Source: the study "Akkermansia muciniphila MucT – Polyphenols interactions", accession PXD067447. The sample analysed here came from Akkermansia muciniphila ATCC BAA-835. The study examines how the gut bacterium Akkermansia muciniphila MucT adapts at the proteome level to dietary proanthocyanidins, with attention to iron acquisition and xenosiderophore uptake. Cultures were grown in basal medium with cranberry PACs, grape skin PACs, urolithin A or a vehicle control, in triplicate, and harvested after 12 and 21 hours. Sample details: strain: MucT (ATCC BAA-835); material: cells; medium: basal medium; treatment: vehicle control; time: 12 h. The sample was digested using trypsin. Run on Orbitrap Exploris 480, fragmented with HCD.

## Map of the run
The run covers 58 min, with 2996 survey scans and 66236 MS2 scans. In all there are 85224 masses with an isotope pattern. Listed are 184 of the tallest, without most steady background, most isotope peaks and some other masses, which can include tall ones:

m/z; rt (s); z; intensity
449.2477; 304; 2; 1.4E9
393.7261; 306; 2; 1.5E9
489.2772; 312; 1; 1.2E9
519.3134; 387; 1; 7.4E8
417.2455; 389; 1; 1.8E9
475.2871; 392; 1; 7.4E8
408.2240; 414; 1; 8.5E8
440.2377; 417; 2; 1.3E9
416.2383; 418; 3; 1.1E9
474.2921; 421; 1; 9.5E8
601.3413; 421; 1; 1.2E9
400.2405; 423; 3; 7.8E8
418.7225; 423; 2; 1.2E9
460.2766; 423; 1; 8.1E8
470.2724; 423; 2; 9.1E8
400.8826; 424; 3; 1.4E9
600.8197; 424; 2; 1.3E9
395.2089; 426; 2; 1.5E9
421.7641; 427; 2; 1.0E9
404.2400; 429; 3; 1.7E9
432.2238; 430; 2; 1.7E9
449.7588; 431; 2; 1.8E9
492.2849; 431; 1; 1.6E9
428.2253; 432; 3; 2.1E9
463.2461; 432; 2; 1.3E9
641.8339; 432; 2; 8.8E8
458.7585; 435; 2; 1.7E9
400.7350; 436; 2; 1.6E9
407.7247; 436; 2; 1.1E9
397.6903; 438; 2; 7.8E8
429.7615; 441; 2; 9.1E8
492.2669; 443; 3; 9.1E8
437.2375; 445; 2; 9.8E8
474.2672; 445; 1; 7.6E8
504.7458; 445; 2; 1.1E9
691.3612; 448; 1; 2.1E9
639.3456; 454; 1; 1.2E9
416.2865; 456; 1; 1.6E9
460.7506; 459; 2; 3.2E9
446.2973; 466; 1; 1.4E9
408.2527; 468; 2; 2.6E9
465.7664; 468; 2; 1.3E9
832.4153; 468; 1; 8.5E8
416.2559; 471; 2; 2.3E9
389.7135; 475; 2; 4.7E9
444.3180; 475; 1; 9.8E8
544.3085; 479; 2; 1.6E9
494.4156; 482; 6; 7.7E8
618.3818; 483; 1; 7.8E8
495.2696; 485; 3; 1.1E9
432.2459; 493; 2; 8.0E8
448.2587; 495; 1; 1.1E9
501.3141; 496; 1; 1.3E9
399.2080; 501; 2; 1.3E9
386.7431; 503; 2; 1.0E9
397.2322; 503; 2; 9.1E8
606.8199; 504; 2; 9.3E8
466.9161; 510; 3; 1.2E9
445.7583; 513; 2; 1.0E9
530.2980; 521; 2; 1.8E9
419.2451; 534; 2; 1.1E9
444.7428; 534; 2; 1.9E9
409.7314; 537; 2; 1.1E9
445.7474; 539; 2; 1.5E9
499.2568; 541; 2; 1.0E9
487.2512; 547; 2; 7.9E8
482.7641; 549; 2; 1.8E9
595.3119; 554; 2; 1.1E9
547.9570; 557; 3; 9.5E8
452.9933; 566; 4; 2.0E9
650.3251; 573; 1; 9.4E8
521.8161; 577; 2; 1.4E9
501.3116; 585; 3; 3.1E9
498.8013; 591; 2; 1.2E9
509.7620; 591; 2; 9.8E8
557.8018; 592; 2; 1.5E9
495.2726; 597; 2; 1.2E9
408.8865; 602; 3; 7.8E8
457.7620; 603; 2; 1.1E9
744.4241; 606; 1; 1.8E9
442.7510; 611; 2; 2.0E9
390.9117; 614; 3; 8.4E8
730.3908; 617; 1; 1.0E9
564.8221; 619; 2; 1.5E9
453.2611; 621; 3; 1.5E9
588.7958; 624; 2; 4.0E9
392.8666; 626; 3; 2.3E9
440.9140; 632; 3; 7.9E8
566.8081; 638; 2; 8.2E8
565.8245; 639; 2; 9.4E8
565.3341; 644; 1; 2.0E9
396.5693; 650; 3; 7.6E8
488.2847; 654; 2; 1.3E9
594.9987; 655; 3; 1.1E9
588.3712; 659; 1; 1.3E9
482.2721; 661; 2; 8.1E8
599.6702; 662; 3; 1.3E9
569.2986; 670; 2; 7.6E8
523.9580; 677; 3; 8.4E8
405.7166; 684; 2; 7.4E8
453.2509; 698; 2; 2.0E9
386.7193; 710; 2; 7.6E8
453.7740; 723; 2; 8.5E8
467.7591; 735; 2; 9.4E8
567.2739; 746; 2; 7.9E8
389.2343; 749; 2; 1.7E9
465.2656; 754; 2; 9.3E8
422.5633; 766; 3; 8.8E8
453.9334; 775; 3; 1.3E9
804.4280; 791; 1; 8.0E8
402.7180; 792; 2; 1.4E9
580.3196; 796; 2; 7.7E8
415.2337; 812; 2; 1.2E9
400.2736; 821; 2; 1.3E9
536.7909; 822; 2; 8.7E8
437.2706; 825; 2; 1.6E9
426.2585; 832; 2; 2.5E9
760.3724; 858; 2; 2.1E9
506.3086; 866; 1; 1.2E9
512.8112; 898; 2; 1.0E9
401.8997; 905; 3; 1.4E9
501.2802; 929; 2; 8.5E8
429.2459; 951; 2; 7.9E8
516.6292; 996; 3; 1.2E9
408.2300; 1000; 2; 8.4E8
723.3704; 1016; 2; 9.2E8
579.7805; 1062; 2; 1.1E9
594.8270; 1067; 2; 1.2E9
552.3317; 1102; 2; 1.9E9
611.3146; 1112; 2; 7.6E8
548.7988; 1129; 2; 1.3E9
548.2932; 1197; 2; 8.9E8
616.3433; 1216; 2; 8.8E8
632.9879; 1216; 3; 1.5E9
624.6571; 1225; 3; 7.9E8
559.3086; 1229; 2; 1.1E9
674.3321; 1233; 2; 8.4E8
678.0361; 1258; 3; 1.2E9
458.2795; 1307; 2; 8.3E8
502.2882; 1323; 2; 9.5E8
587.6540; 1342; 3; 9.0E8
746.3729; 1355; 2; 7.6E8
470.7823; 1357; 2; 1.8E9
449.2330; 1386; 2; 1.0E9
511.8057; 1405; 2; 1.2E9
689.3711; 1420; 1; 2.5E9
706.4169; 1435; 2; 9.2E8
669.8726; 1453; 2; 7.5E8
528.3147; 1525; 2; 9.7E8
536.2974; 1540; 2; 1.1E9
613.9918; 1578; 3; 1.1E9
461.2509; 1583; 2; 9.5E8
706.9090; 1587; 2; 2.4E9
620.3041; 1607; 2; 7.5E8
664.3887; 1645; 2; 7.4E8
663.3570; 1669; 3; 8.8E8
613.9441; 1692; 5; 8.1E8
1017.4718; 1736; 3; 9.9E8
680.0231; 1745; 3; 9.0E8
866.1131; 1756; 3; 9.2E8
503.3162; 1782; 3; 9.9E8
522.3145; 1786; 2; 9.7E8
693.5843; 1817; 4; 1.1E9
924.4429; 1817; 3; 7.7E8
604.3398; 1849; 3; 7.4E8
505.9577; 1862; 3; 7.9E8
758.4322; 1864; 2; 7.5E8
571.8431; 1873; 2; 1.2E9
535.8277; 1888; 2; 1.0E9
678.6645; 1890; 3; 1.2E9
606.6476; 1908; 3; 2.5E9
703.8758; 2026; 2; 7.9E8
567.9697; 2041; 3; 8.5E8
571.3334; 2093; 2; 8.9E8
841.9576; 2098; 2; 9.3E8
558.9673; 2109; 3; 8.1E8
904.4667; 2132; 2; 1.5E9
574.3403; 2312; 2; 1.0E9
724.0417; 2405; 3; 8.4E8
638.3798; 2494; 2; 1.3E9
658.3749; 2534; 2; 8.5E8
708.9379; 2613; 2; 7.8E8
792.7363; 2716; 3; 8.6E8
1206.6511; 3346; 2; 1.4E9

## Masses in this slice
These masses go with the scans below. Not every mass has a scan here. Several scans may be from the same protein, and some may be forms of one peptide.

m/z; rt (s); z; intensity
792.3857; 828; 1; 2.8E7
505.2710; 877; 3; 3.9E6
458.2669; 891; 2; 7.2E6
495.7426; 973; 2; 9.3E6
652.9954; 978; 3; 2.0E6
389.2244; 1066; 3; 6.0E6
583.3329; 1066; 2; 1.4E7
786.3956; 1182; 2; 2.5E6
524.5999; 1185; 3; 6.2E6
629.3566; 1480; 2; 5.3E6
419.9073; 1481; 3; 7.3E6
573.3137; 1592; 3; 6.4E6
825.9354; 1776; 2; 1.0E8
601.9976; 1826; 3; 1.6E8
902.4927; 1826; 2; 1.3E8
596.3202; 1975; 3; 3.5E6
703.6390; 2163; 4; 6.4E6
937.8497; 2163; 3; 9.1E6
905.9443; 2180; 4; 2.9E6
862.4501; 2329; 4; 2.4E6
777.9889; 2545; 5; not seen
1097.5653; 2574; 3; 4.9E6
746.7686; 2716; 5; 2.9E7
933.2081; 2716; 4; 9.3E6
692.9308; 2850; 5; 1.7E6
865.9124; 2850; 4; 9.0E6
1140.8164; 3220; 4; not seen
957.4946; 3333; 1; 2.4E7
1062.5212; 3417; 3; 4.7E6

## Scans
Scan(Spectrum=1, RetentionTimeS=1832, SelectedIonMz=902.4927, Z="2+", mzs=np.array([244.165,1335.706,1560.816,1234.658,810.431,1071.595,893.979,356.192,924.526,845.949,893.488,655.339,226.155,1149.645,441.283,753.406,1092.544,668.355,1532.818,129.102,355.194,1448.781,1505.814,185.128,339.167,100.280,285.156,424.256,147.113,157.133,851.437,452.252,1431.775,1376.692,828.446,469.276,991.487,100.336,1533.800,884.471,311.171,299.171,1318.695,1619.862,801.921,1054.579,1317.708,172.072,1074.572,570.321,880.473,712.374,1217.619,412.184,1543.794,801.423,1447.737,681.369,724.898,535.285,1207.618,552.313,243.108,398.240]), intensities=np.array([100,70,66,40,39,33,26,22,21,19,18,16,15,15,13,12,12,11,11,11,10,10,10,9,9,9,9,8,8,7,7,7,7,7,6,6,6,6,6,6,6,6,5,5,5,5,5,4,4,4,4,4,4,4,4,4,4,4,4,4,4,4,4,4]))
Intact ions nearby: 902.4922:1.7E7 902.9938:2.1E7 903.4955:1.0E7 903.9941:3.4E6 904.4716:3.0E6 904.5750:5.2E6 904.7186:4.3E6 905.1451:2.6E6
Proposed sequence: LANGLTYFIRPNAEPK (99%)
Fragment annotation: 129.10 y1-18, 147.11 y1, 157.13 a2, 172.07 int(NG), 185.13 b2, 226.16 y2-18, 243.11 int(ANG), 244.17 y2, 285.16 int(NGL), 299.17 b3, 339.17 b4-17, 355.19 y3-18, 356.19 b4, 412.18 int(TYF), 441.28 a5, 452.25 b5-17, 469.28 b5, 552.31 b6-18, 570.32 b6, 655.34 y6, 668.36 y11^2+, 724.90 y12^2+, 753.41 y13^2+, 801.42 y14-18^2+, 801.92 y14-17^2+, 810.43 y14^2+, 845.95 y15^2+, 893.49 precursor-18^2+, 893.98 precursor-17^2+, 924.53 y8, 1071.60 y9, 1149.65 b10, 1234.66 y10, 1335.71 y11, 1431.78 b13, 1448.78 y12, 1505.81 y13, 1532.82 a14, 1543.79 b14-17, 1560.82 b14, 1619.86 y14

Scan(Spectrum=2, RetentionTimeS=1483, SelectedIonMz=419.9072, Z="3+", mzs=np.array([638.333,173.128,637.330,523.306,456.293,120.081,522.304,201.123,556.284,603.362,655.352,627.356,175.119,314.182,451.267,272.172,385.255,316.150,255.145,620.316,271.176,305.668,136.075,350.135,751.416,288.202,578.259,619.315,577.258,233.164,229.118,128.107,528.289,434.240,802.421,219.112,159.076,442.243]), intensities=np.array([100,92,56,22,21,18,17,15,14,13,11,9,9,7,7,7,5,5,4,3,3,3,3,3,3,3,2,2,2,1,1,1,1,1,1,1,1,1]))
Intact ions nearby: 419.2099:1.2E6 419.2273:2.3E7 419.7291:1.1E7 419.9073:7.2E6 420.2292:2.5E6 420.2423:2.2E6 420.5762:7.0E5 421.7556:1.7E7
Proposed sequence: AVRDNVFAIPR (99%)
Fragment annotation: 120.08 imm. F, 175.12 y1, 219.11 int(FA), 255.15 y2-17, 272.17 y2, 385.26 y3, 442.24 b4, 456.29 y4, 528.29 a5, 556.28 b5, 603.36 y5, 627.36 a6, 655.35 b6, 802.42 b7
Further peaks fit a co-eluting peptide: SLDAYLR (2+), giving 201.12 b2, 288.20 y2, 316.15 b3, 451.27 y3, 522.30 y4, 637.33 y5

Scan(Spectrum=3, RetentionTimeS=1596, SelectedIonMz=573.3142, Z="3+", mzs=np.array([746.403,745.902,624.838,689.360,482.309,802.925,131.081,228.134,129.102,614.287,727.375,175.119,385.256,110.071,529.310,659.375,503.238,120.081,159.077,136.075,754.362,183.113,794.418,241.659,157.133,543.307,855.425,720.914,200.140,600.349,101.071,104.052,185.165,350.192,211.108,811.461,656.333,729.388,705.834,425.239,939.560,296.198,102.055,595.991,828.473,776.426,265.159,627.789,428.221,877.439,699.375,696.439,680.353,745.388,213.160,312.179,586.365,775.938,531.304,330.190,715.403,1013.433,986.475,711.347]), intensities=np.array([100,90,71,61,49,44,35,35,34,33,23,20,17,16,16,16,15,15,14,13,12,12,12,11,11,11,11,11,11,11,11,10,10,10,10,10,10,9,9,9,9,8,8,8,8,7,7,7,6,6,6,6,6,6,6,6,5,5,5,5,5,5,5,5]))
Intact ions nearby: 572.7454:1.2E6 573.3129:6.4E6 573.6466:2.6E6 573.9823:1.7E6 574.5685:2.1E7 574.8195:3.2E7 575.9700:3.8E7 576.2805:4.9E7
Proposed sequence: LNLEYTRVEAPISGR (99%)
Fragment annotation: 102.06 imm. E, 136.08 imm. Y, 175.12 y1, 200.14 a2, 211.11 b2-17, 228.13 b2, 265.16 y5^2+, 529.31 y5, 543.31 y10^2+, 600.35 y6, 624.84 y11^2+, 680.35 y12-18^2+, 689.36 y12^2+, 729.39 y7, 745.90 y13^2+, 746.40 y13^2+ M+1, 794.42 y14-17^2+, 802.93 y14^2+

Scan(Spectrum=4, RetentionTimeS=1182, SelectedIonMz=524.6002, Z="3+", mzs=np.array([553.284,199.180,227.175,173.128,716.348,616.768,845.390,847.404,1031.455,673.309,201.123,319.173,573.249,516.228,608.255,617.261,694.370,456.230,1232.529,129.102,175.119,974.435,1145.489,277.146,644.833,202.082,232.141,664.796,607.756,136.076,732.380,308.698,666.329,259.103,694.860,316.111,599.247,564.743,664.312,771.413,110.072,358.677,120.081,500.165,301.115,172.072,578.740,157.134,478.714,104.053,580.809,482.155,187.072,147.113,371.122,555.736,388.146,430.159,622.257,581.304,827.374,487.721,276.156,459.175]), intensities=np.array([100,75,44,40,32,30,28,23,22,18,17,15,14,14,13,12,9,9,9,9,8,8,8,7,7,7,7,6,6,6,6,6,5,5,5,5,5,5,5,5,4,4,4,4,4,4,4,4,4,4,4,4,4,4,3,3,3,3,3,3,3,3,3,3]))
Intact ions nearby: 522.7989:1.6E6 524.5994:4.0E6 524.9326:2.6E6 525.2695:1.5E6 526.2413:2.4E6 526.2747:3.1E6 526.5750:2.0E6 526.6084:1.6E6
Proposed sequence: LLLSNGEEYPHSGR (99%)
Fragment annotation: 110.07 imm. H, 136.08 imm. Y, 172.07 int(NG), 173.13 int(LS-28), 175.12 y1, 187.07 int(GE), 199.18 a2, 201.12 int(LS), 202.08 int(SN), 227.18 b2, 232.14 y2, 259.10 int(SNG), 277.15 y5^2+, 301.12 int(NGE), 316.11 int(GEE), 319.17 y3, 358.68 y6^2+, 388.15 int(SNGE), 430.16 int(NGEE), 456.23 y4, 478.71 y8-18^2+, 487.72 y8^2+, 516.23 y9^2+, 553.28 y5, 564.74 y10-17^2+, 573.25 y10^2+, 608.26 y11-17^2+, 616.77 y11^2+, 664.80 y12-17^2+, 673.31 y12^2+, 716.35 y6, 827.37 y7-18, 845.39 y7, 974.44 y8, 1031.46 y9, 1145.49 y10, 1232.53 y11

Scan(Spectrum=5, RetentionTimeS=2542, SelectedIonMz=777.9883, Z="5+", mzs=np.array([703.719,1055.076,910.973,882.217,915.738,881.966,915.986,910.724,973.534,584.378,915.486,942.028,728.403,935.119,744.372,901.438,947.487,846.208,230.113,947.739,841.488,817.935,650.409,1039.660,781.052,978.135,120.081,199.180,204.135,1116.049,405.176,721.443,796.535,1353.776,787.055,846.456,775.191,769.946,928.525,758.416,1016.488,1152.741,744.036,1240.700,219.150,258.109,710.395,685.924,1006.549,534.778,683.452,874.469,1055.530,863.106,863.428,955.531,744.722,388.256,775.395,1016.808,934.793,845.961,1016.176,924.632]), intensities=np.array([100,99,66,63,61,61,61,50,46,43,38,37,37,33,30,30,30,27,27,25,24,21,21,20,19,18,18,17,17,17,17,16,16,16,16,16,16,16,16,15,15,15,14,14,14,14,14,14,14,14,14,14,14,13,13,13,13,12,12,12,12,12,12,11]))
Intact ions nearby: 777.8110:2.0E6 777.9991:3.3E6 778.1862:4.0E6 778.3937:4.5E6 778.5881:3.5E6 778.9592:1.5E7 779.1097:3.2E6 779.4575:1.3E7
Proposed sequence: LRVNTGSLNETDDIQGVSHFLEHMVFNGSTHFKR (60%)
Fragment annotation: 120.08 imm. F, 710.40 b7-18, 728.40 b7, 744.04 y19^3+, 744.37 y19^3+ M+1, 841.49 b8, 955.53 b9
Further peaks fit a co-eluting peptide: DAAFLDKLVPVALGK (2+), giving 204.14 y2, 258.11 b3, 388.26 y4, 405.18 b4, 584.38 y6, 874.47 b8, 973.53 b9, 1240.70 b12, 1353.78 b13

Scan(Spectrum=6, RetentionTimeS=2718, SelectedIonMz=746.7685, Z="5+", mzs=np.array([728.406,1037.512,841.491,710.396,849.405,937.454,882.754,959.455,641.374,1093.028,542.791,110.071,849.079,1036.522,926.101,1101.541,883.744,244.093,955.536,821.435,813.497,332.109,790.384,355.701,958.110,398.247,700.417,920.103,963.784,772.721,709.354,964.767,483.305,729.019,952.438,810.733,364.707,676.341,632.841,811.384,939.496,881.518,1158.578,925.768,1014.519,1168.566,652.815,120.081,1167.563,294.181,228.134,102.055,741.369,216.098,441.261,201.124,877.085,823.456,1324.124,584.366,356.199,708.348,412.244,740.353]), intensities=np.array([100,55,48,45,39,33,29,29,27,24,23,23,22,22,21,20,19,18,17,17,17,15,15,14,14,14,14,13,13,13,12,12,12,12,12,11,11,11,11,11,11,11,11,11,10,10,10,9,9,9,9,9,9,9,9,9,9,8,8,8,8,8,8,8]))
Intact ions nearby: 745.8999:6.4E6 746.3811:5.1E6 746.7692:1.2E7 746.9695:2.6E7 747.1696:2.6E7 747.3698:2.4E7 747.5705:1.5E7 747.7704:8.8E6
Proposed sequence: LRVNTGSLNETDDIQGVSHFLEHMVFNGSTHFK (99%)
Fragment annotation: 102.06 imm. E, 110.07 imm. H, 120.08 imm. F, 201.12 int(SL), 216.10 int(NT), 228.13 int(LN), 244.09 int(NE), 294.18 y2, 332.11 int(TDD), 355.70 b7-18^2+, 364.71 b7^2+, 412.24 b8-18^2+, 483.31 b4, 542.79 b10^2+, 641.37 b6, 652.82 y11^2+, 676.34 y6, 708.35 b13^2+, 710.40 b7-18, 728.41 b7, 790.38 y7, 810.73 y21^3+, 813.50 a8, 841.49 b8, 849.08 y22^3+, 882.75 y23^3+, 925.77 y24^3+, 926.10 y24^3+ M+1, 937.45 y8, 955.54 b9, 959.46 y16^2+, 963.78 y25^3+, 1036.52 y9, 1037.51 y18^2+, 1093.03 y19-17^2+, 1101.54 y19^2+, 1167.56 y10, 1168.57 y10 M+1

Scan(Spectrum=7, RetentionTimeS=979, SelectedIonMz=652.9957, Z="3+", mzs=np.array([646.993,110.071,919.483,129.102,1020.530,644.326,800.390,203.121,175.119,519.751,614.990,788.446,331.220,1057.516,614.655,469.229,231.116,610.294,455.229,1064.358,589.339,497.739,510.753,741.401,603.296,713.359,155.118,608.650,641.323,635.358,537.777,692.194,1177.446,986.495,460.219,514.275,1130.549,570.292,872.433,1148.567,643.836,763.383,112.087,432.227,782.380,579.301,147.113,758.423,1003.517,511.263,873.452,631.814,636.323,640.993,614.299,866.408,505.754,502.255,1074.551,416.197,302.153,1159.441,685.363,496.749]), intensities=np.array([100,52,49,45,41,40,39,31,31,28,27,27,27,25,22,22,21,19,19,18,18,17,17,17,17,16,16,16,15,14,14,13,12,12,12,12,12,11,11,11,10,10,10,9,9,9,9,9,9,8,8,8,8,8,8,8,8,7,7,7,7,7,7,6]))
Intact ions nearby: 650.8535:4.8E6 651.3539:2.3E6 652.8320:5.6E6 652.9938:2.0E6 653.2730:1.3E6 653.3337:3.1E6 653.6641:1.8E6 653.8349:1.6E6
Proposed sequence: DGDRVAVSHTMSLRPGMK (90%)
Fragment annotation: 110.07 imm. H, 112.09 imm. R-17, 129.10 y1-18, 147.11 y1, 432.23 y4, 460.22 b9-18^2+, 469.23 b9^2+, 502.26 y9-17^2+, 510.75 b10-18^2+, 519.75 b10^2+, 570.29 y10-18^2+, 579.30 y10^2+, 614.66 y17^3+, 614.99 y17^3+ M+1, 646.99 precursor-18^3+, 685.36 a7, 713.36 b7, 763.38 b14^2+, 782.38 b8-18, 788.45 y7, 800.39 b8, 919.48 y8, 1003.52 y9-17, 1020.53 y9

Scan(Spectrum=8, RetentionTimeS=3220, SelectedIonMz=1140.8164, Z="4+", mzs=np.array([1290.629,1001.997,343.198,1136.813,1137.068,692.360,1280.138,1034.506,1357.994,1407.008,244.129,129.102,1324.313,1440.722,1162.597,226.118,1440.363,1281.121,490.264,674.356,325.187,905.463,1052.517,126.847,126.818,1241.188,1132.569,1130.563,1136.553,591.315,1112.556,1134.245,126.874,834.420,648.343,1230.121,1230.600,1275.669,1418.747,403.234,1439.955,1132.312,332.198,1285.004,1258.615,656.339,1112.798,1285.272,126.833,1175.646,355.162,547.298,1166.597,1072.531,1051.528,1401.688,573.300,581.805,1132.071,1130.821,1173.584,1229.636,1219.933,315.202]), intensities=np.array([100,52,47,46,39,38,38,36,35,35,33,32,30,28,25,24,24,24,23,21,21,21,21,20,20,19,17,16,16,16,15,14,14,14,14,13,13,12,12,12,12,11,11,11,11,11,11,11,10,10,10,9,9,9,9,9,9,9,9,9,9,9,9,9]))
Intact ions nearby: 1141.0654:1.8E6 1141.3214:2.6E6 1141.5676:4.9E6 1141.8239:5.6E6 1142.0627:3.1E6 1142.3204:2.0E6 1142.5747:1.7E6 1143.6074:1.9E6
Proposed sequence: NKVFTTPQEDWAISREVVENLTPEQCQAALKEAWTGAFPR (90%)
Fragment annotation: 226.12 b2-17, 325.19 b3-17, 355.16 int(PQE), 547.30 y5, 573.30 b5-17, 581.81 y10^2+, 648.34 y6, 674.36 b6-17, 834.42 y7, 905.46 y8, 1002.00 y18^2+, 1034.51 y9, 1052.52 y19^2+, 1134.25 y30^3+, 1136.55 precursor-17^4+, 1136.81 precursor-17^4+ M+1, 1137.07 precursor-17^4+ M+2, 1162.60 y10, 1230.60 y22^2+, 1275.67 y11, 1280.14 y23^2+, 1290.63 y34^3+, 1324.31 y35^3+, 1357.99 y36^3+, 1407.01 y37^3+

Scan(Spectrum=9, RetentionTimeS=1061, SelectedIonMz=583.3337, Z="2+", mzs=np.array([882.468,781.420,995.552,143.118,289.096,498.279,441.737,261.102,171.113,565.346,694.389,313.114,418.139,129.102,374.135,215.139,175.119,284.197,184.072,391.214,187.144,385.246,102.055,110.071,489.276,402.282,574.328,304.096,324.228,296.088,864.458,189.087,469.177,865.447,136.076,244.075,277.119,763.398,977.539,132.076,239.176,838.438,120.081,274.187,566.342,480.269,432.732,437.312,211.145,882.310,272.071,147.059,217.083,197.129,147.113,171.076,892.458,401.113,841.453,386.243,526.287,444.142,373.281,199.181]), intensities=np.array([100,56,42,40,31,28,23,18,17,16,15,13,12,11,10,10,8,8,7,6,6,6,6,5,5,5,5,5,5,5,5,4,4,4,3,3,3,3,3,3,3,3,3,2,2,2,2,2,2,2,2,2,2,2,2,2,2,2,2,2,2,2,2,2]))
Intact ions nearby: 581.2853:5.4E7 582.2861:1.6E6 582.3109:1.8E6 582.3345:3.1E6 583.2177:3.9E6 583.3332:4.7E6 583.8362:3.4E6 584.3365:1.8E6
Proposed sequence: GIITSEYKVR (99%)
Fragment annotation: 102.06 imm. E, 136.08 imm. Y, 143.12 a2, 171.08 int(TS-18), 171.11 b2, 175.12 y1, 187.14 int(IT-28), 189.09 int(TS), 197.13 int(IT-18), 215.14 int(IT), 217.08 int(SE), 274.19 y2, 284.20 b3, 385.25 b4, 391.21 y6^2+, 402.28 y3, 432.73 y7-18^2+, 441.74 y7^2+, 489.28 y8-18^2+, 498.28 y8^2+, 565.35 y4, 574.33 precursor-18^2+, 694.39 y5, 781.42 y6, 864.46 y7-18, 865.45 y7-17, 882.47 y7, 977.54 y8-18, 995.55 y8

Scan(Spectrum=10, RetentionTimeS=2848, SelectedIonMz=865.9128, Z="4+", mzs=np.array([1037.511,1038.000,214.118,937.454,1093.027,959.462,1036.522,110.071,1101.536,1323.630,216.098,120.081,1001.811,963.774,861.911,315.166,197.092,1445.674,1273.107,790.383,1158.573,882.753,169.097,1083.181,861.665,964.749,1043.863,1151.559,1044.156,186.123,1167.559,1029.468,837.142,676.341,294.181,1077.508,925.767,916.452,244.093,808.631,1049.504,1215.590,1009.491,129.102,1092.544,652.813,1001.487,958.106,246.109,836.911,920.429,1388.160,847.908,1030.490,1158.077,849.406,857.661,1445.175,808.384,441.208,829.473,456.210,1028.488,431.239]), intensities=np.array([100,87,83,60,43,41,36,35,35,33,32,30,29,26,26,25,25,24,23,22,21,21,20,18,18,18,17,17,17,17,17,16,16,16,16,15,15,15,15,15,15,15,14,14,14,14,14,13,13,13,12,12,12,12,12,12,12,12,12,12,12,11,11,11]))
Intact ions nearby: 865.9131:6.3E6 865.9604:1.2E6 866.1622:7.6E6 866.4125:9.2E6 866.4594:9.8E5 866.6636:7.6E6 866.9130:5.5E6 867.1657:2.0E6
Compared with scan 6, this peptide measures about 269.18 Da lighter. Recurring here: scan 6's y10, y11^2+, y16^2+, y18^2+, y19^2+, y23^3+, y24^3+ and y25^3+. Moved by the same mass: that scan's b4 to 214.12 (b2 here).
Proposed sequence: VNTGSLNETDDIQGVSHFLEHMVFNGSTHFK (99%)
Fragment annotation: 110.07 imm. H, 120.08 imm. F, 129.10 y1-18, 186.12 a2, 197.09 b2-17, 214.12 b2, 216.10 int(NT), 244.09 int(NE), 246.11 int(TGS), 294.18 y2, 315.17 b3, 431.24 y3, 441.21 b5-18, 652.81 y11^2+, 676.34 y6, 790.38 y7, 861.67 precursor-17^4+, 861.91 precursor-17^4+ M+1, 882.75 y23^3+, 916.45 b9, 920.43 y8-17, 925.77 y24^3+, 937.45 y8, 959.46 y16^2+, 963.77 y25^3+, 1001.49 y26^3+, 1028.49 y18-18^2+, 1030.49 y27^3+, 1036.52 y9, 1037.51 y18^2+, 1049.50 y28^3+, 1083.18 y29^3+, 1092.54 y19-18^2+, 1093.03 y19-17^2+, 1101.54 y19^2+, 1158.08 y20^2+, 1158.57 y20^2+ M+1, 1167.56 y10, 1215.59 y21^2+, 1273.11 y22^2+, 1323.63 y23^2+, 1388.16 y24^2+, 1445.18 y25^2+, 1445.67 y25^2+ M+1

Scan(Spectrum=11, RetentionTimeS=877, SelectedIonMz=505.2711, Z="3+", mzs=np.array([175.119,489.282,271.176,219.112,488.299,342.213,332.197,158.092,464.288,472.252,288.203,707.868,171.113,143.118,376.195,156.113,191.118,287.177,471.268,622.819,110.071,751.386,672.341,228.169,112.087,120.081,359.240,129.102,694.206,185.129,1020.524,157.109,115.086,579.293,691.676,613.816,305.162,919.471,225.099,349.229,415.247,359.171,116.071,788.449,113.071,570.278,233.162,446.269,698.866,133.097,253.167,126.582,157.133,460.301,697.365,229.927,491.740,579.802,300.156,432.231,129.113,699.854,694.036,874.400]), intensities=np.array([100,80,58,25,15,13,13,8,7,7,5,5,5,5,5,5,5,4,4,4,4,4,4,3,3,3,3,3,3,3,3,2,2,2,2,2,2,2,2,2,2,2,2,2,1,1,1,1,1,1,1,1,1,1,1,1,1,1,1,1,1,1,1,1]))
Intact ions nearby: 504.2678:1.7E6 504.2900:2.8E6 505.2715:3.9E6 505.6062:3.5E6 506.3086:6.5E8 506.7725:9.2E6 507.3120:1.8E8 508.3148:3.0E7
Against scan 7, the neutral mass is about 443.17 Da lighter. Shared peaks include that scan's y4, y7, y8, y9 and y10^2+.
Proposed sequence: VAVSHTMSLRPGMK (90%)
Fragment annotation: 110.07 imm. H, 112.09 imm. R-17, 129.10 y1-18, 129.11 imm. R, 143.12 a2, 171.11 b2, 432.23 y4, 579.29 y10^2+, 613.82 y11-18^2+, 622.82 y11^2+, 672.34 y12^2+, 698.87 y13-18^2+, 707.87 y13^2+, 788.45 y7, 919.47 y8, 1020.52 y9

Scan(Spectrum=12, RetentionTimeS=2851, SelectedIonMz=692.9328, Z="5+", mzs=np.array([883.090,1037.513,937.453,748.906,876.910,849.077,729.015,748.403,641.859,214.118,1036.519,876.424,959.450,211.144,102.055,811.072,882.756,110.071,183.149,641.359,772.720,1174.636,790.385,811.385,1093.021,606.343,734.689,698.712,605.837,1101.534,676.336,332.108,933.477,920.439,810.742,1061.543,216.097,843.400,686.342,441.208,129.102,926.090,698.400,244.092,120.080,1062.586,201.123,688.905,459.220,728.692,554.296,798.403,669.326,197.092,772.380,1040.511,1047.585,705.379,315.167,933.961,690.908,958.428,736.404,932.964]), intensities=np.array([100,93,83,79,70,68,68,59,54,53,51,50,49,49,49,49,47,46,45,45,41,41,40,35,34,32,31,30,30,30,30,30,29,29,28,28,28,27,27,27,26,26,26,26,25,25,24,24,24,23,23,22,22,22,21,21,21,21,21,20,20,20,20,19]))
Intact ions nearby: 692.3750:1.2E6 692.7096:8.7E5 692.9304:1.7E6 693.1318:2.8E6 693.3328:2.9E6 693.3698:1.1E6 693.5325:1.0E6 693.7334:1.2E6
Same neutral mass as scan 10, at another charge and at about the same time. Shared peaks include that scan's y6, y7, y8, y9, y16^2+, y18^2+, y19^2+ and y23^3+.
Proposed sequence: VNTGSLNETDDIQGVSHFLEHMVFNGSTHFK (99%)
Fragment annotation: 102.06 imm. E, 110.07 imm. H, 120.08 imm. F, 129.10 y1-18, 197.09 b2-17, 214.12 b2, 315.17 b3, 332.11 int(TDD), 441.21 b5-18, 459.22 b5, 554.30 b6-18, 669.33 b7-17, 676.34 y6, 686.34 b7, 734.69 y19^3+, 772.38 y20^3+, 772.72 y20^3+ M+1, 790.39 y7, 810.74 y21^3+, 811.07 y21^3+ M+1, 849.08 y22^3+, 882.76 y23^3+, 883.09 y23^3+ M+1, 920.44 y8-17, 937.45 y8, 959.45 y16^2+, 1036.52 y9, 1037.51 y18^2+, 1093.02 y19-17^2+, 1101.53 y19^2+

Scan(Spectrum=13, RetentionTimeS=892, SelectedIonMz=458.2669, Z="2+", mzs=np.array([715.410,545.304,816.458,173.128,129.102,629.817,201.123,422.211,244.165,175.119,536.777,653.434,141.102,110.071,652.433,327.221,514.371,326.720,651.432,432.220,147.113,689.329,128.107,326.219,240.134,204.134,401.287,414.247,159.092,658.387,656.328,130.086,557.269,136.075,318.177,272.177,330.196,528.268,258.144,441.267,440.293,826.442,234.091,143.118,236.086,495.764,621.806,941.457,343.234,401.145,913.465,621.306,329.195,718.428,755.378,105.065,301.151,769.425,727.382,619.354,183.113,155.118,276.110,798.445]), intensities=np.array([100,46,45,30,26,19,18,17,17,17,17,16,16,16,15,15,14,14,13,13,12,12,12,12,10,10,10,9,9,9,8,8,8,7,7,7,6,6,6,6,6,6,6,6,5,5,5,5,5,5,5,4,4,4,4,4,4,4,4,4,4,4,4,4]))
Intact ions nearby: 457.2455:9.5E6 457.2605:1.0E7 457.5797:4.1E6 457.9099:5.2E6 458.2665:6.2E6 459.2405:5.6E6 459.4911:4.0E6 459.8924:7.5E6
Proposed sequence: VTGIIQER (99%)
Fragment annotation: 173.13 a2, 175.12 y1, 183.11 b2-18, 201.12 b2, 240.13 b3-18, 258.14 b3, 432.22 y3, 545.30 y4, 658.39 y5, 715.41 y6, 798.45 y7-18, 816.46 y7

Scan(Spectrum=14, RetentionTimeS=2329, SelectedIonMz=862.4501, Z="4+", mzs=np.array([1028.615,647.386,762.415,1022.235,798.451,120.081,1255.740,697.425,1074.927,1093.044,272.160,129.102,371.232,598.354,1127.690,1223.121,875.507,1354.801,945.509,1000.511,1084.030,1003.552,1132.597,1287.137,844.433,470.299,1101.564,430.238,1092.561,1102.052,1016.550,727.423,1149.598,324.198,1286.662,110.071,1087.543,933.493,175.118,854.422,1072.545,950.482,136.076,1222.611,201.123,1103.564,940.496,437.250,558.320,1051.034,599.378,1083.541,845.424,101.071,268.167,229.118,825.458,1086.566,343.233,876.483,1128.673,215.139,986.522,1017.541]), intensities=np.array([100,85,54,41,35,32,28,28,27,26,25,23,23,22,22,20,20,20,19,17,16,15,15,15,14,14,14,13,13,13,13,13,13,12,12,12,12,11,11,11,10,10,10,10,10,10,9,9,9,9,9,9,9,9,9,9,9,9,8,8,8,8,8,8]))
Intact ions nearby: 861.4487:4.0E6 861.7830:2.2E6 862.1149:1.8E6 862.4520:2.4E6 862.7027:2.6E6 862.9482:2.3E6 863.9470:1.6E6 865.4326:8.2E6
Proposed sequence: RALVTEGAFANQNEFTHLTTIEQIDPIYVR (90%)
Fragment annotation: 101.07 imm. Q, 110.07 imm. H, 120.08 imm. F, 136.08 imm. Y, 175.12 y1, 201.12 int(VT), 215.14 int(LT), 229.12 int(ID), 324.20 y5^2+, 437.25 y3, 647.39 y5, 727.42 b7, 762.42 y6, 798.45 b8, 875.51 y7, 945.51 b9, 986.52 y8-17, 1000.51 b18^2+, 1003.55 y8, 1016.55 b10, 1051.03 b19^2+, 1086.57 y18-17^2+, 1092.56 b20-18^2+, 1093.04 b20-17^2+, 1101.56 b20^2+, 1132.60 y9, 1149.60 b21-17^2+, 1222.61 b22^2+, 1223.12 b22^2+ M+1, 1286.66 b23^2+

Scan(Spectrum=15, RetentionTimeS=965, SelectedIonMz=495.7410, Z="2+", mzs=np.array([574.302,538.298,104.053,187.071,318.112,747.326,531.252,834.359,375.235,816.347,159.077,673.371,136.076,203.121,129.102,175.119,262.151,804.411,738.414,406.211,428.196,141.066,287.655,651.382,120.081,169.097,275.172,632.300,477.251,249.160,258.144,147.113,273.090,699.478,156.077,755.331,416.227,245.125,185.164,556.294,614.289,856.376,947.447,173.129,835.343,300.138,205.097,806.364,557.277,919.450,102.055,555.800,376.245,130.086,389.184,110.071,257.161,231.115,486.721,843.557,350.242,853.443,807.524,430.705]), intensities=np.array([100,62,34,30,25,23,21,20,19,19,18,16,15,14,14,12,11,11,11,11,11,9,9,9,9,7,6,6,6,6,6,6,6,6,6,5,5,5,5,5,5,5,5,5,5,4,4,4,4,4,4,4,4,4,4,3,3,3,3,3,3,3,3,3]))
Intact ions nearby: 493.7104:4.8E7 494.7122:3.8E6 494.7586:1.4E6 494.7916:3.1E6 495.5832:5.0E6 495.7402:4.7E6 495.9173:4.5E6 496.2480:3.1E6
Proposed sequence: GEMVPAMQK (99%)
Fragment annotation: 102.06 imm. E, 104.05 imm. M, 129.10 y1-18, 130.09 y1-17, 147.11 y1, 159.08 a2, 169.10 int(PA), 187.07 b2, 203.12 int(MV-28), 231.12 int(MV), 257.16 y2-18, 258.14 y2-17, 275.17 y2, 287.66 y5^2+, 300.14 int(PAM), 318.11 b3, 389.18 y3-17, 406.21 y3, 428.20 int(PAMQ), 477.25 y4, 557.28 y5-17, 574.30 y5, 673.37 y6, 804.41 y7

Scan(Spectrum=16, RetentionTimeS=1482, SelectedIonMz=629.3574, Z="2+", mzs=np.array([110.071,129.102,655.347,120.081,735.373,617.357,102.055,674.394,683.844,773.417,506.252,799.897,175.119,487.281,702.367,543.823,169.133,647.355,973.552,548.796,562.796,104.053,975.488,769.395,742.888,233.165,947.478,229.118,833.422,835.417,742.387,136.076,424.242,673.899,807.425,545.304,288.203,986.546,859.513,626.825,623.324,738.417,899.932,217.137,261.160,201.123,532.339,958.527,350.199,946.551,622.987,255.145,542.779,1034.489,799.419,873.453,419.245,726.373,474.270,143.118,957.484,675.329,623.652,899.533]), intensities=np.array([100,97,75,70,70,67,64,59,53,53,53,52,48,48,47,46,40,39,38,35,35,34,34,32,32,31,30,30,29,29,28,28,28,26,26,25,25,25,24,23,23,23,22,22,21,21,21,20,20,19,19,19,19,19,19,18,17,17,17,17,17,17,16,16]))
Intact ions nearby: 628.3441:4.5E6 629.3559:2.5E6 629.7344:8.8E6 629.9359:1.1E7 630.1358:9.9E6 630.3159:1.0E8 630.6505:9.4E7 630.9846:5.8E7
Proposed sequence: AVRDNVFAIPR (90%)
Fragment annotation: 120.08 imm. F, 143.12 a2, 175.12 y1, 255.15 y2-17, 655.35 b6, 873.45 b8, 986.55 b9
Further peaks fit a co-eluting peptide: VRTTTNHSGGIQGGISNGEDILMR (4+), giving 419.25 y3, 647.36 y5, 833.42 y7, 1034.49 y9

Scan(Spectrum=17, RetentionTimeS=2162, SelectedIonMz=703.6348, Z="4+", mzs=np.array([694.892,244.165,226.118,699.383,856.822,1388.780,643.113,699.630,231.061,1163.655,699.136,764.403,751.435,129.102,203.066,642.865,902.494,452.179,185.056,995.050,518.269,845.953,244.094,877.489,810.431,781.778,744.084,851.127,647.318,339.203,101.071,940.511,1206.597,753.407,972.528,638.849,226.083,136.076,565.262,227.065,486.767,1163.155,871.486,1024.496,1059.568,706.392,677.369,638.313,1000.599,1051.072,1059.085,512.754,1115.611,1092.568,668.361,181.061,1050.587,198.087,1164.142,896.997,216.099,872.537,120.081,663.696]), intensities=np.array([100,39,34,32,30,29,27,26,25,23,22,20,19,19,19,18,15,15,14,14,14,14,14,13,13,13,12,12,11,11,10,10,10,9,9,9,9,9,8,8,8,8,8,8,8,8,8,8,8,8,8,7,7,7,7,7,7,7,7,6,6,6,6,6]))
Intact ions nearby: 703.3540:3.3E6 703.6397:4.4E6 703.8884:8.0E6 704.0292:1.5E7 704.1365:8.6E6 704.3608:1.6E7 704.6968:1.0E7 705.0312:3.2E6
Compared with scan 1, the neutral mass is about 1007.54 Da heavier. Shared peaks include that scan's y2, y11^2+, y13^2+, y14^2+ and y15^2+.
Proposed sequence: QDPQLIQGKLANGLTYFIRPNAEPK (90%)
Fragment annotation: 101.07 a1, 120.08 imm. F, 129.10 y1-18, 136.08 imm. Y, 216.10 a2, 226.08 b2-18, 226.12 int(PQ), 227.07 b2-17, 244.09 b2, 244.17 y2, 339.20 int(PQL), 452.18 b4-17, 565.26 b5-17, 638.31 y6-17, 642.87 y23^4+, 643.11 y23^4+ M+1, 663.70 y18^3+, 668.36 y11^2+, 677.37 b6-18, 699.14 precursor-18^4+, 699.38 precursor-17^4+, 699.63 precursor-17^4+ M+1, 706.39 y19^3+, 744.08 y20^3+, 753.41 y13^2+, 781.78 y21^3+, 810.43 y14^2+, 845.95 y15^2+, 856.82 y23^3+, 902.49 y16^2+, 995.05 y18^2+, 1059.09 y19^2+, 1115.61 y20^2+, 1163.16 y21-18^2+, 1163.66 y21-17^2+

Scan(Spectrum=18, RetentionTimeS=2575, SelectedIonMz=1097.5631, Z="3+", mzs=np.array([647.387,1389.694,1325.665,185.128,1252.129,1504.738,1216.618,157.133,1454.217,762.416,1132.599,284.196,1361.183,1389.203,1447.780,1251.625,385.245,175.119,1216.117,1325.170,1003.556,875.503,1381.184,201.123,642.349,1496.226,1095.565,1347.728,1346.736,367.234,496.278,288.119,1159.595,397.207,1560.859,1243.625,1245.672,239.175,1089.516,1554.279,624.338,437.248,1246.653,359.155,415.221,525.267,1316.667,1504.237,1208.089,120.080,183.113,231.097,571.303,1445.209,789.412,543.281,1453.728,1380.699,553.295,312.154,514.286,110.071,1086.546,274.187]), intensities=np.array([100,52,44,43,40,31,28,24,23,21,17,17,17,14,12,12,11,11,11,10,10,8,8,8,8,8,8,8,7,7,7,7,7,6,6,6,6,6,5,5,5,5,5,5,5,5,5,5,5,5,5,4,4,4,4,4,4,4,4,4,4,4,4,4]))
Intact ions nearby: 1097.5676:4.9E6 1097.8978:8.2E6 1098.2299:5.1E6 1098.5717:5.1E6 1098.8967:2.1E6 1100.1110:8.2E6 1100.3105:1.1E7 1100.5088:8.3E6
Relative to scan 14, the neutral mass is about 156.10 Da lighter. Shared peaks include scan 14's y1, y3, y5, y6, y7, y8 and y9. Moved by the same mass: scan 14's b8 to 642.35 (b7 here), b9 to 789.41 (b8 here).
Proposed sequence: ALVTEGAFANQNEFTHLTTIEQIDPIYVR (99%)
Fragment annotation: 110.07 imm. H, 120.08 imm. F, 157.13 a2, 175.12 y1, 183.11 int(VT-18), 185.13 b2, 201.12 int(VT), 231.10 int(TE), 274.19 y2, 284.20 b3, 288.12 int(TEG), 359.16 int(TEGA), 367.23 b4-18, 385.25 b4, 437.25 y3, 496.28 b5-18, 514.29 b5, 553.30 b6-18, 571.30 b6, 624.34 b7-18, 642.35 b7, 647.39 y5, 762.42 y6, 789.41 b8, 875.50 y7, 1003.56 y8, 1086.55 y18-17^2+, 1132.60 y9, 1216.12 y20^2+, 1216.62 y20^2+ M+1, 1245.67 y10, 1251.63 y21^2+, 1316.67 y22-17^2+, 1325.17 y22^2+, 1346.74 y11, 1347.73 y11 M+1, 1380.70 y24-17^2+, 1389.20 y24^2+, 1445.21 y25-17^2+, 1447.78 y12, 1453.73 y25^2+, 1504.24 y26^2+, 1560.86 y13

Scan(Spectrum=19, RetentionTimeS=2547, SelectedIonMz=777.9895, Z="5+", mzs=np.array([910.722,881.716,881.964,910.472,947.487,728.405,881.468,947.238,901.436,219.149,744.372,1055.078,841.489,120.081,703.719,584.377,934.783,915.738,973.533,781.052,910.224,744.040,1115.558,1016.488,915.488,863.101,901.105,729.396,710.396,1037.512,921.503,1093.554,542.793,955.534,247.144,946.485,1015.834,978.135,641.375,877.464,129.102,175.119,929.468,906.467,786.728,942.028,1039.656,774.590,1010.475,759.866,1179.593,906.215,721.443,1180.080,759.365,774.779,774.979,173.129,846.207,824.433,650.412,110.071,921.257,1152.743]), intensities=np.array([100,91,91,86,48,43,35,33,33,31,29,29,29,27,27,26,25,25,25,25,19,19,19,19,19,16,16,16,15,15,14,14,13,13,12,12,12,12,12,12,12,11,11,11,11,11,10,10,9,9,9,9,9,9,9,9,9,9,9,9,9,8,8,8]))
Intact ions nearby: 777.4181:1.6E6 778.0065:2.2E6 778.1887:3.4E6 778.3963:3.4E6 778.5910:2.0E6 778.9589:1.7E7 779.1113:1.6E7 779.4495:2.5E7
Relative to scan 6, the neutral mass is about 156.11 Da heavier. The peaks in common include that scan's b6, b7, b8, b9 and b10^2+. Moved by the same mass, divided by the ion's charge: scan 6's y7 to 946.49 (y8 here), y8 to 1093.55 (y9 here), y16^2+ to 1037.51 (y17^2+ here), y18^2+ to 1115.56 (y19^2+ here), y19^2+ to 1179.59 (y20^2+ here).
Proposed sequence: LRVNTGSLNETDDIQGVSHFLEHMVFNGSTHFKR (90%)
Fragment annotation: 110.07 imm. H, 120.08 imm. F, 175.12 y1, 542.79 b10^2+, 641.38 b6, 710.40 b7-18, 728.41 b7, 744.04 y19^3+, 744.37 y19^3+ M+1, 774.59 precursor-17^5+, 786.73 y20^3+, 824.43 y21^3+, 841.49 b8, 901.11 y23^3+, 901.44 y23^3+ M+1, 929.47 y8-17, 934.78 y24^3+, 946.49 y8, 955.53 b9, 1037.51 y17^2+, 1093.55 y9, 1115.56 y19^2+, 1179.59 y20^2+
Further peaks fit a co-eluting peptide: DAAFLDKLVPVALGK (2+), giving 584.38 y6, 973.53 b9, 1039.66 y10, 1152.74 y11

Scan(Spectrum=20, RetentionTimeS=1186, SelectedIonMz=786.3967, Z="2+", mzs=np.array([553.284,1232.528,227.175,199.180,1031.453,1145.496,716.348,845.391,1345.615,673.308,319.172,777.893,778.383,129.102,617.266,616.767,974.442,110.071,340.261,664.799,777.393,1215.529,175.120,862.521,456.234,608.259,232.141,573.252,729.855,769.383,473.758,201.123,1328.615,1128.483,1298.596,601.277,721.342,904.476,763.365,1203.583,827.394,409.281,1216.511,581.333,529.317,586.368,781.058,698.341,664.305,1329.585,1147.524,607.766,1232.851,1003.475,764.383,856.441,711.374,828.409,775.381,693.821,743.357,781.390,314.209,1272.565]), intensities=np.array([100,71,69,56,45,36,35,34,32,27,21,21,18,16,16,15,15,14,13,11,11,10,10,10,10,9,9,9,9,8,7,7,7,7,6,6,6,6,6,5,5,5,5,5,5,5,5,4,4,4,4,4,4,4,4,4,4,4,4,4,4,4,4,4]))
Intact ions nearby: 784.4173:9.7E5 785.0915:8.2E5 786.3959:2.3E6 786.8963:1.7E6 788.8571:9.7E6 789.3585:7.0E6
Same neutral mass as scan 4, at another charge and at about the same time. The peaks in common include scan 4's y7, y8, y9, y10, y10^2+, y11, y11^2+ and y12^2+.
Proposed sequence: LLLSNGEEYPHSGR (99%)
Fragment annotation: 110.07 imm. H, 175.12 y1, 199.18 a2, 201.12 int(LS), 227.18 b2, 232.14 y2, 314.21 int(LLS), 319.17 y3, 340.26 b3, 409.28 b4-18, 456.23 y4, 553.28 y5, 573.25 y10^2+, 581.33 b6-17, 607.77 y11-18^2+, 608.26 y11-17^2+, 616.77 y11^2+, 617.27 y11^2+ M+1, 664.31 y12-18^2+, 664.80 y12-17^2+, 673.31 y12^2+, 698.34 y6-18, 716.35 y6, 721.34 y13-17^2+, 729.86 y13^2+, 777.39 precursor-18^2+, 777.89 precursor-18^2+ M+1, 845.39 y7, 856.44 b8, 974.44 y8, 1031.45 y9, 1128.48 y10-17, 1145.50 y10, 1232.53 y11, 1345.62 y12

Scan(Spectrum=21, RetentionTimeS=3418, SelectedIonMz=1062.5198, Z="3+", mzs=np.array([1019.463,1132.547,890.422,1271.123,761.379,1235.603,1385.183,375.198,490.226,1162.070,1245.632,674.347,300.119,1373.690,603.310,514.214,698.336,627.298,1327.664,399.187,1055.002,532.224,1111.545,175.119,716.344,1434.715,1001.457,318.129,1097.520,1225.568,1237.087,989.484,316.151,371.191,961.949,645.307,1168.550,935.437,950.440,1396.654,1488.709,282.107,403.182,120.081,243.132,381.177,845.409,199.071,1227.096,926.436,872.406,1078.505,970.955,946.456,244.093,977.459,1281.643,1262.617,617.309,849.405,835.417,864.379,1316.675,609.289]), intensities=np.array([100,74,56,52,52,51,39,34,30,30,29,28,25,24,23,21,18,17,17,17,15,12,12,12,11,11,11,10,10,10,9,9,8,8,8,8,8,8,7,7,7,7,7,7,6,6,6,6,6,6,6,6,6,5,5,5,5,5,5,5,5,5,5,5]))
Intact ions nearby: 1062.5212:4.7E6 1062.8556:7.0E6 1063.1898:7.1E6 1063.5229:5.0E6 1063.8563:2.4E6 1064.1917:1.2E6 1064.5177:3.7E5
Proposed sequence: ESTVDLAFTIMRDFADGALLEESAIDAER (99%)
Fragment annotation: 120.08 imm. F, 175.12 y1, 199.07 b2-18, 243.13 int(LE), 244.09 int(ADG), 300.12 b3-18, 316.15 int(TVD), 318.13 b3, 371.19 int(AIDA), 375.20 y3, 399.19 b4-18, 403.18 int(STVD), 490.23 y4, 514.21 b5-18, 532.22 b5, 603.31 y5, 627.30 b6-18, 645.31 b6, 674.35 y6, 698.34 b7-18, 716.34 b7, 761.38 y7, 845.41 b8-18, 849.41 b15^2+, 872.41 y8-18, 890.42 y8, 926.44 b17-18^2+, 935.44 b17^2+, 946.46 b9-18, 961.95 b18-18^2+, 970.96 b18^2+, 989.48 y18^2+, 1001.46 y9-18, 1019.46 y9, 1055.00 y19^2+, 1111.55 y20^2+, 1132.55 y10, 1162.07 y21^2+, 1227.10 y22-17^2+, 1235.60 y22^2+, 1245.63 y11, 1262.62 y23-17^2+, 1271.12 y23^2+, 1316.68 y12, 1327.66 y24^2+, 1373.69 y13, 1385.18 y25^2+, 1434.72 y26^2+, 1488.71 y14

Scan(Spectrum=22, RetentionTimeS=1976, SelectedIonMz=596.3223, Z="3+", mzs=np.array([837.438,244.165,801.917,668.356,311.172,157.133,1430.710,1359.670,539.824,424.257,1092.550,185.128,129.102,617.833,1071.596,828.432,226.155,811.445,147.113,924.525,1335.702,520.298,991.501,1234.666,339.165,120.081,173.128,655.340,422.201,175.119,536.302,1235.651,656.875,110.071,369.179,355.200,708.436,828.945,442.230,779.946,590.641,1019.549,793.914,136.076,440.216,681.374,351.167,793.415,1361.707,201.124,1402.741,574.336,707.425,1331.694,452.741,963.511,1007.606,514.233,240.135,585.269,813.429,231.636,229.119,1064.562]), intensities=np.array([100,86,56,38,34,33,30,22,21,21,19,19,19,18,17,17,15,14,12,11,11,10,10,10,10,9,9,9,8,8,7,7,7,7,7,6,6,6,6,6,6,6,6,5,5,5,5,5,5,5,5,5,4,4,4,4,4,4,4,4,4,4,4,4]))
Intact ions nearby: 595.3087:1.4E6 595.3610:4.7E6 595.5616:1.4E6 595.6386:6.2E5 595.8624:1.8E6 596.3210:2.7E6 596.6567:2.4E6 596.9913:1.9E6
Relative to scan 1, the neutral mass is about 17.03 Da lighter. Shared peaks include that scan's y1, y2, y6, y8, y9, y10, y11 and y11^2+. Moved by the same mass, divided by the ion's charge: scan 1's b4 to 339.17, y14^2+ to 801.92, y15^2+ to 837.44.
Proposed sequence: LAN(-nh3)GLTYFIRPNAEPK (70%)
Fragment annotation: 120.08 imm. F, 129.10 y1-18, 136.08 imm. Y, 147.11 y1, 157.13 a2, 185.13 b2, 226.16 y2-18, 244.17 y2, 311.17 a4, 339.17 b4, 355.20 y3-18, 369.18 int(N(-nh3)GLT), 536.30 y9^2+, 590.64 precursor-17^3+, 617.83 y10^2+, 655.34 y6, 668.36 y11^2+, 801.92 y14^2+, 811.45 y7, 828.43 y15-18^2+, 837.44 y15^2+, 924.53 y8, 1071.60 y9, 1234.67 y10, 1335.70 y11

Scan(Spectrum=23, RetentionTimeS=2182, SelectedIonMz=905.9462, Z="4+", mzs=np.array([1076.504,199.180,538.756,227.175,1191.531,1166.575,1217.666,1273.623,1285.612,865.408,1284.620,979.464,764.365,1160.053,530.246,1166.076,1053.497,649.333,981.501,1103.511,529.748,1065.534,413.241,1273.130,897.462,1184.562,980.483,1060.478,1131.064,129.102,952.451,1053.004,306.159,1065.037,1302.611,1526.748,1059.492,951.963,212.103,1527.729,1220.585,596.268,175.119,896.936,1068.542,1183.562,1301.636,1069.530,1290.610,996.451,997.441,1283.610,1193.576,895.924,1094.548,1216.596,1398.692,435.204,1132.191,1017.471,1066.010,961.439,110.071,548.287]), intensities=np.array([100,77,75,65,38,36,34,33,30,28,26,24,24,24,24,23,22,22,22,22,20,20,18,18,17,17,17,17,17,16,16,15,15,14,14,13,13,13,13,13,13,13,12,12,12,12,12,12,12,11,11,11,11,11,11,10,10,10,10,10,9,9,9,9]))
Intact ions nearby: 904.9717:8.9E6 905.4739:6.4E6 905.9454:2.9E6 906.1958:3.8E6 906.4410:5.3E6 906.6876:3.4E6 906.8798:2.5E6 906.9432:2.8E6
Against scan 4, the neutral mass is about 2048.98 Da heavier. Shared peaks include scan 4's b2 and y1. Shifted by that mass, divided by the ion's charge: that scan's y5^2+ to 1301.64 (y23^2+ here).
Proposed sequence: LLLSNGEEYPHSGRIIFSDMAVDPNTDTIEMR (90%)
Fragment annotation: 110.07 imm. H, 175.12 y1, 199.18 a2, 212.10 int(PN), 227.18 b2, 306.16 y2, 435.20 y3, 529.75 y9-18^2+, 530.25 y9-17^2+, 538.76 y9^2+, 548.29 y4, 596.27 y10^2+, 649.33 y5, 764.37 y6, 865.41 y7, 961.44 y8-18, 979.46 y8, 1059.49 y9-17, 1065.04 b19^2+, 1065.53 b19^2+ M+1, 1076.50 y9, 1132.19 y30^3+, 1166.08 b21^2+, 1166.58 b21^2+ M+1, 1184.56 y21^2+, 1191.53 y10, 1273.13 b23^2+, 1273.62 b23^2+ M+1, 1290.61 y11, 1301.64 y23^2+

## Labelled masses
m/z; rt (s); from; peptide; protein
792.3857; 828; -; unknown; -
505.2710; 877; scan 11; VAVSHTMSLRPGMK; Efflux transporter, RND family, MFP subunit (B2UQI7)
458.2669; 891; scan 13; VTGIIQER; Efflux transporter, RND family, MFP subunit (B2UQI7)
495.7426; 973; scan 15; GEMVPAMQK; Peptidase M16 domain protein (B2UPD6)
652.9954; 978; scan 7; DGDRVAVSHTMSLRPGMK; Efflux transporter, RND family, MFP subunit (B2UQI7)
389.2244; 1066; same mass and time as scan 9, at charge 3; GIITSEYKVR; Peptidase M16 domain protein (B2UPD6)
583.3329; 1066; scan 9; GIITSEYKVR; Peptidase M16 domain protein (B2UPD6)
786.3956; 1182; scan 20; LLLSNGEEYPHSGR; Efflux transporter, RND family, MFP subunit (B2UQI7)
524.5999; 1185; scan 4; LLLSNGEEYPHSGR; Efflux transporter, RND family, MFP subunit (B2UQI7)
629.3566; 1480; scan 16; AVRDNVFAIPR; Efflux transporter, RND family, MFP subunit (B2UQI7)
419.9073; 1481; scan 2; AVRDNVFAIPR; Efflux transporter, RND family, MFP subunit (B2UQI7)
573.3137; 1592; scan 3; LNLEYTRVEAPISGR; Efflux transporter, RND family, MFP subunit (B2UQI7)
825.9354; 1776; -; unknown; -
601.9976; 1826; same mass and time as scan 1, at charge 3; LANGLTYFIRPNAEPK; Peptidase M16 domain protein (B2UPD6)
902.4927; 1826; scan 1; LANGLTYFIRPNAEPK; Peptidase M16 domain protein (B2UPD6)
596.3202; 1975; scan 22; LAN(-nh3)GLTYFIRPNAEPK (uncertain); Peptidase M16 domain protein (B2UPD6), if the peptide is right
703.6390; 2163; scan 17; QDPQLIQGKLANGLTYFIRPNAEPK; Peptidase M16 domain protein (B2UPD6)
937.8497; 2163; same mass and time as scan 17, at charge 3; QDPQLIQGKLANGLTYFIRPNAEPK; Peptidase M16 domain protein (B2UPD6)
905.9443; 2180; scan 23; LLLSNGEEYPHSGRIIFSDMAVDPNTDTIEMR; Efflux transporter, RND family, MFP subunit (B2UQI7)
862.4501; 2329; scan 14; RALVTEGAFANQNEFTHLTTIEQIDPIYVR; Efflux transporter, RND family, MFP subunit (B2UQI7)
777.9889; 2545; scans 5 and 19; LRVNTGSLNETDDIQGVSHFLEHMVFNGSTHFKR; Peptidase M16 domain protein (B2UPD6)
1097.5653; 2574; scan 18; ALVTEGAFANQNEFTHLTTIEQIDPIYVR; Efflux transporter, RND family, MFP subunit (B2UQI7)
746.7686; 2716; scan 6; LRVNTGSLNETDDIQGVSHFLEHMVFNGSTHFK; Peptidase M16 domain protein (B2UPD6)
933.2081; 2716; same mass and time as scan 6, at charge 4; LRVNTGSLNETDDIQGVSHFLEHMVFNGSTHFK; Peptidase M16 domain protein (B2UPD6)
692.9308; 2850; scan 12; VNTGSLNETDDIQGVSHFLEHMVFNGSTHFK; Peptidase M16 domain protein (B2UPD6)
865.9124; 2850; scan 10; VNTGSLNETDDIQGVSHFLEHMVFNGSTHFK; Peptidase M16 domain protein (B2UPD6)
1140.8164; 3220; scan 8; NKVFTTPQEDWAISREVVENLTPEQCQAALKEAWTGAFPR; a variant or close relative of Peptidase M16 domain protein (B2UPD6)
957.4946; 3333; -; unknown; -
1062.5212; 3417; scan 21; ESTVDLAFTIMRDFADGALLEESAIDAER; Peptidase M16 domain protein (B2UPD6)

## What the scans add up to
- Scans 1, 6, 8, 9, 10, 12, 15, 17, 19 and 21: 9 peptides of Peptidase M16 domain protein (Amuc_0576, B2UPD6) or of its close relatives. Scans 5 and 22 may belong here too.
- Scans 2, 3, 4, 7, 11, 13, 14, 16, 18, 20 and 23: 9 peptides of Efflux transporter, RND family, MFP subunit (Amuc_0889, B2UQI7). These scans cover residues 70-77, 167-181, 184-213, 245-276, 299-309 and 353-370 of its 384 residues.